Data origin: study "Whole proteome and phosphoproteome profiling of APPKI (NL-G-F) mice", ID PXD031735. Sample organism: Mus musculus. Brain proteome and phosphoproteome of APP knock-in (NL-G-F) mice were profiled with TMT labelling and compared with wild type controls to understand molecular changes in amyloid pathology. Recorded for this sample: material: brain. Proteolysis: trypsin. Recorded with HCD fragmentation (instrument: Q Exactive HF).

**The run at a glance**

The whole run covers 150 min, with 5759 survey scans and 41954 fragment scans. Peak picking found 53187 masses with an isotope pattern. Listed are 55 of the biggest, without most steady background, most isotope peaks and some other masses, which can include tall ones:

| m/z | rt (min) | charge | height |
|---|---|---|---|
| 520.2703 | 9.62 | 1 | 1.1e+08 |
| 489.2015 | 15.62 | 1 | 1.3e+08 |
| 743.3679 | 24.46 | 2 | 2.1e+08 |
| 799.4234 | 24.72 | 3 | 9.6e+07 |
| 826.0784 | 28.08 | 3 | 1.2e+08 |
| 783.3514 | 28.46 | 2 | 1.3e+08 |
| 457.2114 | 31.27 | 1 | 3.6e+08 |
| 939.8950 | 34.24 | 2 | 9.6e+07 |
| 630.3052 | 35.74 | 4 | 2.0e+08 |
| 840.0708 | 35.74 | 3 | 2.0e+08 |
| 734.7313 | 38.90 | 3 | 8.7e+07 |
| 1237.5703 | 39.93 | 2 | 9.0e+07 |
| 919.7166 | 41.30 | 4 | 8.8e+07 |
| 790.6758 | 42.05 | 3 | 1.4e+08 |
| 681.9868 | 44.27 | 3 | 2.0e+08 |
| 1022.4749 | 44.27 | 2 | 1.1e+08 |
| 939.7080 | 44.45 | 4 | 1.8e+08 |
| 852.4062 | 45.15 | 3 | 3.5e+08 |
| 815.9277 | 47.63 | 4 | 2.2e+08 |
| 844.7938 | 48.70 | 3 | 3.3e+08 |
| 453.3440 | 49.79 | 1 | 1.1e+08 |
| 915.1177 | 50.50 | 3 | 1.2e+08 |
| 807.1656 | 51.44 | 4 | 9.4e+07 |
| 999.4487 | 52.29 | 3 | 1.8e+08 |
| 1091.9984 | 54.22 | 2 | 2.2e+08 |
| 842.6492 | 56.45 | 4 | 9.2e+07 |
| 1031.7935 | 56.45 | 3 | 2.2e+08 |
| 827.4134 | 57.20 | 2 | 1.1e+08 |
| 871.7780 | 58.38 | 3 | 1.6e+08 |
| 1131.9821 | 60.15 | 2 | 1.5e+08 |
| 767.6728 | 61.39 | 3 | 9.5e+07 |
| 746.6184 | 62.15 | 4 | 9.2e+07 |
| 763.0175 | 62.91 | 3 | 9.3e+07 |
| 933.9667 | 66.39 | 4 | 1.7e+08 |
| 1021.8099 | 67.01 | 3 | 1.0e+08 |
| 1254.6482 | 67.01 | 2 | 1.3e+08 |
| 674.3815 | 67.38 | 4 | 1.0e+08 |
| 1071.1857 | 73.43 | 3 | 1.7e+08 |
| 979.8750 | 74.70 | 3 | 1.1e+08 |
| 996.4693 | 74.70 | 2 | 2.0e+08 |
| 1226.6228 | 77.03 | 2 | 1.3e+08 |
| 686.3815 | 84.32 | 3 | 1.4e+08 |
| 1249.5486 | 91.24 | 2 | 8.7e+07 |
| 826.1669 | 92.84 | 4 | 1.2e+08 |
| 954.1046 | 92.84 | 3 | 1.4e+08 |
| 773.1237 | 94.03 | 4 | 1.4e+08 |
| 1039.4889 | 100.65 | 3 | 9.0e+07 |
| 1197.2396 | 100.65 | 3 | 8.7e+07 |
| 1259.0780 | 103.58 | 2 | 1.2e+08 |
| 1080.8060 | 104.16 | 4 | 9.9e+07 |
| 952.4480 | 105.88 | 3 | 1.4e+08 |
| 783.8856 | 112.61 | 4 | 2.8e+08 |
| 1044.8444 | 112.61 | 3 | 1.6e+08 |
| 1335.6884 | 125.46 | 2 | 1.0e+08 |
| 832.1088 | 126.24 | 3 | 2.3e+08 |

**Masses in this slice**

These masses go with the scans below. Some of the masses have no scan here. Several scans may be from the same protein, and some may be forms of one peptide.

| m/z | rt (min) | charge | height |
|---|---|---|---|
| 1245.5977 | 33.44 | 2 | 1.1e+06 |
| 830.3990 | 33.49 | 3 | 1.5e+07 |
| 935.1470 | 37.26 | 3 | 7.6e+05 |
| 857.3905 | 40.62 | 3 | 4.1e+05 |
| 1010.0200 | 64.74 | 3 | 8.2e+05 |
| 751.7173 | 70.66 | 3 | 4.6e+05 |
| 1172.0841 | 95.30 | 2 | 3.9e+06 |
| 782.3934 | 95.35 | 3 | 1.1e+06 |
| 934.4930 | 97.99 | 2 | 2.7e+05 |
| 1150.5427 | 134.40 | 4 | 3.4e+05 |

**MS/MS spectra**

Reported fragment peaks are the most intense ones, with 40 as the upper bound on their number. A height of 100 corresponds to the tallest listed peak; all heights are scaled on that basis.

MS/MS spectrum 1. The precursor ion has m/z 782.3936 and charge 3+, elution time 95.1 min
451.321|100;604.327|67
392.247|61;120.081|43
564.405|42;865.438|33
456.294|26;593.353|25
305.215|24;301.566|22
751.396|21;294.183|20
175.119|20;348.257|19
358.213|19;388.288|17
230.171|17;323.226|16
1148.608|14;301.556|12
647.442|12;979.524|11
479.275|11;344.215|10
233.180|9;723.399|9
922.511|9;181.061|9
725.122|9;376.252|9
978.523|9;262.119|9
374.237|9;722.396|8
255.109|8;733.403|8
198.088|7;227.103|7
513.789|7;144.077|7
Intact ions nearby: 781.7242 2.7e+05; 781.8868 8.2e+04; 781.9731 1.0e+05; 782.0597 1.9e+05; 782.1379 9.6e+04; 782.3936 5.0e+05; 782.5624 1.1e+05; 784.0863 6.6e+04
Likeliest peptide: [+304.2071]-SPDFNLTGSQS[+79.9663]NM[+15.9949]LK[+304.2071] via the M+2 peak
Confidence: possible
Other contenders: [+304.2071]-SPDFNLTGS[+79.9663]QSNM[+15.9949]LK[+304.2071] via the M+2 peak (unlikely); [+304.2071]-SPDFNLT[+79.9663]GSQSNM[+15.9949]LK[+304.2071] via the M+2 peak (unlikely)
Localization is not certain.
Annotation under the best match:
120.081: imm(F)
262.119: internal FN
305.215: whole tag
392.247: b1
451.321: y1
564.405: y2
604.327: b3
647.442: y3-CH4SO
723.399: a4
751.396: b4
865.438: b5
978.523: b6
979.524: b6 M+1

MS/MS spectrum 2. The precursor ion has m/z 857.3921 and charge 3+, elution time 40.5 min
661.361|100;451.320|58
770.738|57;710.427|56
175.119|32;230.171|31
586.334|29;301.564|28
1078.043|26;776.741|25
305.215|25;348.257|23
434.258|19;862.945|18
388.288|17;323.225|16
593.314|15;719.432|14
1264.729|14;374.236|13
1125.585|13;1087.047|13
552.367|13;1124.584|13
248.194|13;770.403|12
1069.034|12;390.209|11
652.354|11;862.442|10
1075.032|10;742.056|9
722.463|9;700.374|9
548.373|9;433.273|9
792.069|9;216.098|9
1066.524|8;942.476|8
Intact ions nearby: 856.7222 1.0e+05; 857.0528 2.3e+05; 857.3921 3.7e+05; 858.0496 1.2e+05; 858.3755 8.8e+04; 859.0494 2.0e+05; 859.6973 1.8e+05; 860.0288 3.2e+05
Likeliest peptide: [+304.2071]-S[+79.9663]M[+15.9949]ESLRQDS[+79.9663]LNQNPVSQR via the M+1 peak
Confidence: likely
Annotation:
175.119: y1
305.215: whole tag
390.209: y3
586.334: y5
700.374: y6
862.442: y15-H3PO4²⁺
862.945: y15-H3PO4²⁺ M+1
942.476: y8
1124.584: y10-H3PO4
1125.585: y10-H3PO4 M+1

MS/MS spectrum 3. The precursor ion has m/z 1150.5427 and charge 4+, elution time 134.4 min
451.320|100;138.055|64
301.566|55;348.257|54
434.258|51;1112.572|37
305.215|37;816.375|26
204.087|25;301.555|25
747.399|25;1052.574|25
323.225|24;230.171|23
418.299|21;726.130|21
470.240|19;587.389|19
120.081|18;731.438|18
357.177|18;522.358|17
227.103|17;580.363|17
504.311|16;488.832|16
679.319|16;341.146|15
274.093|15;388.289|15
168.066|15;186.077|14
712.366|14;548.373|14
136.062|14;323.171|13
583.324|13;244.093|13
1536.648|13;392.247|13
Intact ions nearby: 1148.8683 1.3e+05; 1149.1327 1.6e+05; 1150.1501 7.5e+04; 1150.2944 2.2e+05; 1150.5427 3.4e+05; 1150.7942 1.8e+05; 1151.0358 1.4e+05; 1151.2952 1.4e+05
Likeliest peptide: [+304.2071]-EPS[+79.9663]FHLDPPQFIENIVLPENVDFPDTYQDHNENFR via the M+2 peak
Confidence: possible
Other contenders: [+304.2071]-EPSFHLDPPQFIENIVLPENVDFPDTY[+79.9663]QDHNENFR via the M+2 peak (unlikely)
Localization is not certain.
Annotation under the best match:
120.081: imm(F)
305.215: whole tag
434.258: b1
679.319: y5
747.399: b4-H3PO4
816.375: y6
1112.572: b7-H3PO4

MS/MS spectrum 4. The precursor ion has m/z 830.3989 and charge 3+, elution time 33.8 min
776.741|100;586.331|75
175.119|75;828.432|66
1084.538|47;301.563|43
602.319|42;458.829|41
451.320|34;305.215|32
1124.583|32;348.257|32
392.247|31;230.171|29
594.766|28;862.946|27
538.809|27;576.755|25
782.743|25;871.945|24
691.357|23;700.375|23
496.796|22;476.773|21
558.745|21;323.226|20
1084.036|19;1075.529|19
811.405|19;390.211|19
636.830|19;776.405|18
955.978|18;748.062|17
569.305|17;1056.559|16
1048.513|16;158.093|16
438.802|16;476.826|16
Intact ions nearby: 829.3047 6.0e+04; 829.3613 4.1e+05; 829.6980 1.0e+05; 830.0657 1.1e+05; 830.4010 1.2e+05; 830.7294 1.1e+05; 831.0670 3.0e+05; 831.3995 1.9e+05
Likeliest peptide: [+304.2071]-SM[+15.9949]ESLRQDS[+79.9663]LNQNPVSQR
Confidence: likely
Other contenders: [+304.2071]-SM[+15.9949]ES[+79.9663]LRQDSLNQNPVSQR (unlikely)
Localization is not certain.
Annotation under the best match:
158.093: y1-NH3
175.119: y1
305.215: whole tag
390.211: y3
392.247: b1
569.305: y5-NH3
586.331: y5
691.357: b4-CH4SO
700.375: y6
811.405: y7-NH3
828.432: y7
1124.583: y10-H3PO4

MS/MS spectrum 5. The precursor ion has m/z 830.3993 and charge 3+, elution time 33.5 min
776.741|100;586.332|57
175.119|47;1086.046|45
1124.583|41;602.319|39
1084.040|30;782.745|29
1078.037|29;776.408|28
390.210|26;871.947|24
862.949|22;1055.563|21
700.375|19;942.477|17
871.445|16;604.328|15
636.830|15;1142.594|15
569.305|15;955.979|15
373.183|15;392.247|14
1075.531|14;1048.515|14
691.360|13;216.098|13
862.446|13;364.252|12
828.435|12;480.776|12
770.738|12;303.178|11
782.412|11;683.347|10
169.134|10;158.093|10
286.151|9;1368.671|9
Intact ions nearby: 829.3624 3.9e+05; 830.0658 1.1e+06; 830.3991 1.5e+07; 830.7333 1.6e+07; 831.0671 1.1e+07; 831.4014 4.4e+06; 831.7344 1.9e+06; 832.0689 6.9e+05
Likeliest peptide: [+304.2071]-SM[+15.9949]ES[+79.9663]LRQDSLNQNPVSQR
Confidence: likely
Other contenders: [+304.2071]-SM[+15.9949]ESLRQDS[+79.9663]LNQNPVSQR (unlikely); [+304.2071]-S[+79.9663]M[+15.9949]ESLRQDSLNQNPVSQR (unlikely)
Localization is not certain.
Annotation under the best match:
158.093: y1-NH3
175.119: y1
216.098: internal SQ
286.151: y2-NH3
303.178: y2
364.252: a1
373.183: y3-NH3
390.210: y3
392.247: b1
569.305: y5-NH3
586.332: y5
604.328: b3-CH4SO
683.347: y6-NH3
700.375: y6
828.435: y7
862.446: y15-H3PO4²⁺
862.949: y15-H3PO4²⁺ M+1
942.477: y8
1055.563: y9
1124.583: y10-H2O
1142.594: y10

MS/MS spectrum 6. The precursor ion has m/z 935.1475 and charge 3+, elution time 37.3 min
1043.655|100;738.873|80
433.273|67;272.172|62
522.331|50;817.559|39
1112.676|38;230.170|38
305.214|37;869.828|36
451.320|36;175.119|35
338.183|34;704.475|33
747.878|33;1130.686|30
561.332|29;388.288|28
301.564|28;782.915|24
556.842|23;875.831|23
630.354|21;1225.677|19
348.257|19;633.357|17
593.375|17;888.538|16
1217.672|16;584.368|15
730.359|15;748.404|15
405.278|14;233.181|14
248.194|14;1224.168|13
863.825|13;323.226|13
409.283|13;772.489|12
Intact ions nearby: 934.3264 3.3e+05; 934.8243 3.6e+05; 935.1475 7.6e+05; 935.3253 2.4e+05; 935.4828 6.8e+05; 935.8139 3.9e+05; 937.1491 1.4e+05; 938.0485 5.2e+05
Likeliest peptide: [+304.2071]-QQS[+79.9663]SSSK[+304.2071]GDS[+79.9663]PELK[+304.2071]PR
Confidence: possible
Other contenders: [+304.2071]-QQSS[+79.9663]SSK[+304.2071]GDS[+79.9663]PELK[+304.2071]PR (unlikely); [+304.2071]-QQSSS[+79.9663]SK[+304.2071]GDS[+79.9663]PELK[+304.2071]PR (unlikely); [+304.2071]-QQSSSS[+79.9663]K[+304.2071]GDS[+79.9663]PELK[+304.2071]PR (unlikely)
Localization is not certain.
Annotation under the best match:
175.119: y1
272.172: y2
305.214: whole tag
405.278: a1
409.283: y4²⁺
433.273: b1
522.331: y6²⁺
556.842: y7-H3PO4²⁺
561.332: b2
630.354: b3-H3PO4
704.475: y3
748.404: b9-H3PO4²⁺
772.489: internal PELK[+304.2071]
817.559: y4
1043.655: y6
1112.676: y7-H3PO4

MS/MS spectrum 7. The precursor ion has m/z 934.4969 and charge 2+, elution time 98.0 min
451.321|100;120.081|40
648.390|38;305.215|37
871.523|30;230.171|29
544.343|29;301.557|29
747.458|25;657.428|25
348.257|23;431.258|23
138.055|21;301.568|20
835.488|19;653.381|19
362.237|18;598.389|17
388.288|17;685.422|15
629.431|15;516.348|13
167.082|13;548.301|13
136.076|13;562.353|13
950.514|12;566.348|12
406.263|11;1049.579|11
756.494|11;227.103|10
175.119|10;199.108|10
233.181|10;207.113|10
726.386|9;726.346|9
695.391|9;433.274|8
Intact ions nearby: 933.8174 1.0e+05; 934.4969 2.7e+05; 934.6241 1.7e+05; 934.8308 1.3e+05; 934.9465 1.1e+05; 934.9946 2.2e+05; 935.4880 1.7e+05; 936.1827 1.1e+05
Likeliest peptide: [+304.2071]-GS[+79.9663]LIVDM[+15.9949]VSDK[+304.2071]
Confidence: probable
Annotation:
305.215: whole tag
362.237: b1
431.258: b2-H3PO4
451.321: y1
544.343: b3-H3PO4
566.348: y2
653.381: y3
657.428: b4-H3PO4
756.494: b5-H3PO4
835.488: y5-CH4SO
871.523: b6-H3PO4
950.514: y6-CH4SO
1049.579: y7-CH4SO

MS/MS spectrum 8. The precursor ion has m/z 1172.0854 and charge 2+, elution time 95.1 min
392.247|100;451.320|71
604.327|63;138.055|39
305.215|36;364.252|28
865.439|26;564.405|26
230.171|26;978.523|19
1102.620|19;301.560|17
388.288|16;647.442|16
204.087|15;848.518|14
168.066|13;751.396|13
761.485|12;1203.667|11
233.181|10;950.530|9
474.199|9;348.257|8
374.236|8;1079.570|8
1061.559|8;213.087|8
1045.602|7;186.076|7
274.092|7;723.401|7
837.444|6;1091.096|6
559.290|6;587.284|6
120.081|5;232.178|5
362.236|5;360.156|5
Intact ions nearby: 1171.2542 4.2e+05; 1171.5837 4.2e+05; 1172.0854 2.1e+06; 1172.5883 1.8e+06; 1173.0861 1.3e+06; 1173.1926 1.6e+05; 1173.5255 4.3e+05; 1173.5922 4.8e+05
Likeliest peptide: [+304.2071]-SPDFNLTGS[+79.9663]QSNM[+15.9949]LK[+304.2071]
Confidence: possible
Other contenders: [+304.2071]-SPDFNLTGSQS[+79.9663]NM[+15.9949]LK[+304.2071] (possible)
Localization is not certain.
Annotation under the best match:
120.081: imm(F)
213.087: internal PD
305.215: whole tag
360.156: internal PDF
364.252: a1
392.247: b1
451.320: y1
474.199: internal PDFN
564.405: y2
587.284: internal PDFNL
604.327: b3
647.442: y3-CH4SO
723.401: a4
751.396: b4
761.485: y4-CH4SO
837.444: a5
848.518: y5-CH4SO
865.439: b5
950.530: a6
978.523: b6
1061.559: b7-H2O
1079.570: b7

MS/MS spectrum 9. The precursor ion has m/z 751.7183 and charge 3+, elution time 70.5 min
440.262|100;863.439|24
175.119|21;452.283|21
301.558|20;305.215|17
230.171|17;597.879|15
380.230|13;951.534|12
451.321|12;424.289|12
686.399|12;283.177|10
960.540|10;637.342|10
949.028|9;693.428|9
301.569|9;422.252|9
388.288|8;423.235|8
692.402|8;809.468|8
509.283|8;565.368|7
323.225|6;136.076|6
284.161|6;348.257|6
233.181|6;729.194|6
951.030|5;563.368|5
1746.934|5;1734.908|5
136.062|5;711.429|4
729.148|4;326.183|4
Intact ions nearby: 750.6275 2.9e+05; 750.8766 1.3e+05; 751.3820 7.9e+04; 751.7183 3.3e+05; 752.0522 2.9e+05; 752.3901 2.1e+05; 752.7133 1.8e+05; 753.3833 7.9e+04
Likeliest peptide: [+304.2071]-FLQK[+304.2071]S[+79.9663]PEQS[+79.9663]PPAR
Confidence: confident
Annotation:
175.119: y1
305.215: whole tag
326.183: y3-NH3
422.252: y4-H2O
423.235: y4-NH3
424.289: a1
440.262: y4
452.283: b1
509.283: y5-H3PO4
563.368: b4²⁺
565.368: b2
597.879: b5-H3PO4²⁺
637.342: y6-H3PO4
693.428: b3
863.439: y8-H3PO4

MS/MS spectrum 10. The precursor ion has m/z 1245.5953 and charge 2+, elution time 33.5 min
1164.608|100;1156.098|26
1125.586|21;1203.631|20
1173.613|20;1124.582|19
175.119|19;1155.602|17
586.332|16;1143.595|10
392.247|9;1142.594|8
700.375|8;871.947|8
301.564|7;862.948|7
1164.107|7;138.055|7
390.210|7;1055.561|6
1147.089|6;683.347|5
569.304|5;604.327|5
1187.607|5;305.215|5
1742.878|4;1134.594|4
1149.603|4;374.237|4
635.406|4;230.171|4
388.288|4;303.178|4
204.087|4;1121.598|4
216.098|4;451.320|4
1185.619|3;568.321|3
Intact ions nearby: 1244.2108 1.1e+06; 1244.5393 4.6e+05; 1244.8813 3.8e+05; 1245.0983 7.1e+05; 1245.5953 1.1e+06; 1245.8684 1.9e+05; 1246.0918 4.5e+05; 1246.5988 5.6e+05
Likeliest peptide: [+304.2071]-SM[+15.9949]ES[+79.9663]LRQDSLNQNPVSQR via the M+1 peak
Confidence: possible
Other contenders: [+304.2071]-S[+79.9663]M[+15.9949]ESLRQDSLNQNPVSQR via the M+1 peak (unlikely); [+304.2071]-SM[+15.9949]ESLRQDS[+79.9663]LNQNPVSQR via the M+1 peak (unlikely)
Localization is not certain.
Annotation under the best match:
175.119: y1
303.178: y2
305.215: whole tag
390.210: y3
392.247: b1
568.321: y5-H2O
569.304: y5-NH3
586.332: y5
604.327: b3-CH4SO
683.347: y6-NH3
700.375: y6
1055.561: y9
1124.582: y10-H2O
1125.586: y10-H2O M+1
1134.594: b7-H3PO4
1142.594: y10
1143.595: y10 M+1

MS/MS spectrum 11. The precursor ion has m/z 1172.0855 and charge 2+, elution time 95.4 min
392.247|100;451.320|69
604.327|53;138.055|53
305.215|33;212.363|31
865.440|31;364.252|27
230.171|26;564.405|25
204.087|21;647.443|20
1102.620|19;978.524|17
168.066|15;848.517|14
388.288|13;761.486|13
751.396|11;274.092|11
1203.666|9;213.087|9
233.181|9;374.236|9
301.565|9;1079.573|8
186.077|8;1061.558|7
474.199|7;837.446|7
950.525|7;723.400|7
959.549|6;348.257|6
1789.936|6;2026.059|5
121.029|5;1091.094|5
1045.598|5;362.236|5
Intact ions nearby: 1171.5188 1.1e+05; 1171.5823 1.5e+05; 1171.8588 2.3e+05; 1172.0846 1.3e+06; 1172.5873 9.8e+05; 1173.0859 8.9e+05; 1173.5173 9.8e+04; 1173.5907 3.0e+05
Likeliest peptide: [+304.2071]-SPDFNLTGS[+79.9663]QSNM[+15.9949]LK[+304.2071]
Confidence: possible
Other contenders: [+304.2071]-SPDFNLTGSQS[+79.9663]NM[+15.9949]LK[+304.2071] (possible)
Localization is not certain.
Annotation under the best match:
213.087: internal PD
305.215: whole tag
364.252: a1
392.247: b1
451.320: y1
474.199: internal PDFN
564.405: y2
604.327: b3
647.443: y3-CH4SO
723.400: a4
751.396: b4
761.486: y4-CH4SO
837.446: a5
848.517: y5-CH4SO
865.440: b5
950.525: a6
978.524: b6
1061.558: b7-H2O
1079.573: b7

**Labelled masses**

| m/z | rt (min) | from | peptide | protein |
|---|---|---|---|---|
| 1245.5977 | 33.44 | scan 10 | [+304.2071]-SM[+15.9949]ES[+79.9663]LRQDSLNQNPVSQR via the M+1 peak (site uncertain) | Grin2a |
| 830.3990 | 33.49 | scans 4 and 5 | [+304.2071]-SM[+15.9949]ESLRQDS[+79.9663]LNQNPVSQR (site uncertain) | Grin2a |
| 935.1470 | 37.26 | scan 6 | [+304.2071]-QQS[+79.9663]SSSK[+304.2071]GDS[+79.9663]PELK[+304.2071]PR (site uncertain) | Dab2ip |
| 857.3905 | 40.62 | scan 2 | [+304.2071]-S[+79.9663]M[+15.9949]ESLRQDS[+79.9663]LNQNPVSQR via the M+1 peak (uncertain) | Grin2a, if the peptide is right |
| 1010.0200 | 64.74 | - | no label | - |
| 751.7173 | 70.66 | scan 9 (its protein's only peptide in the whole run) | [+304.2071]-FLQK[+304.2071]S[+79.9663]PEQS[+79.9663]PPAR | Gpr155 (rests on one peptide) |
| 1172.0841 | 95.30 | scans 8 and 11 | [+304.2071]-SPDFNLTGS[+79.9663]QSNM[+15.9949]LK[+304.2071] (site uncertain) | Grin2a |
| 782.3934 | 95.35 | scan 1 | [+304.2071]-SPDFNLTGSQS[+79.9663]NM[+15.9949]LK[+304.2071] via the M+2 peak (site uncertain) | Grin2a |
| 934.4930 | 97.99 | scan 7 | [+304.2071]-GS[+79.9663]LIVDM[+15.9949]VSDK[+304.2071] | Grin2a |
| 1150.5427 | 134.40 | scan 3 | [+304.2071]-EPS[+79.9663]FHLDPPQFIENIVLPENVDFPDTYQDHNENFR via the M+2 peak (only a guess) | Grin2a, if the peptide is right |

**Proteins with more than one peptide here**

- Scans 1, 4, 5, 7, 8, 10 and 11: 3 peptides of Glutamate receptor ionotropic, NMDA 2A (Grin2a, P35436). These scans cover residues 882-896, 928-938 and 1017-1034 of its 1464 residues. Scans 2 and 3 may belong here too.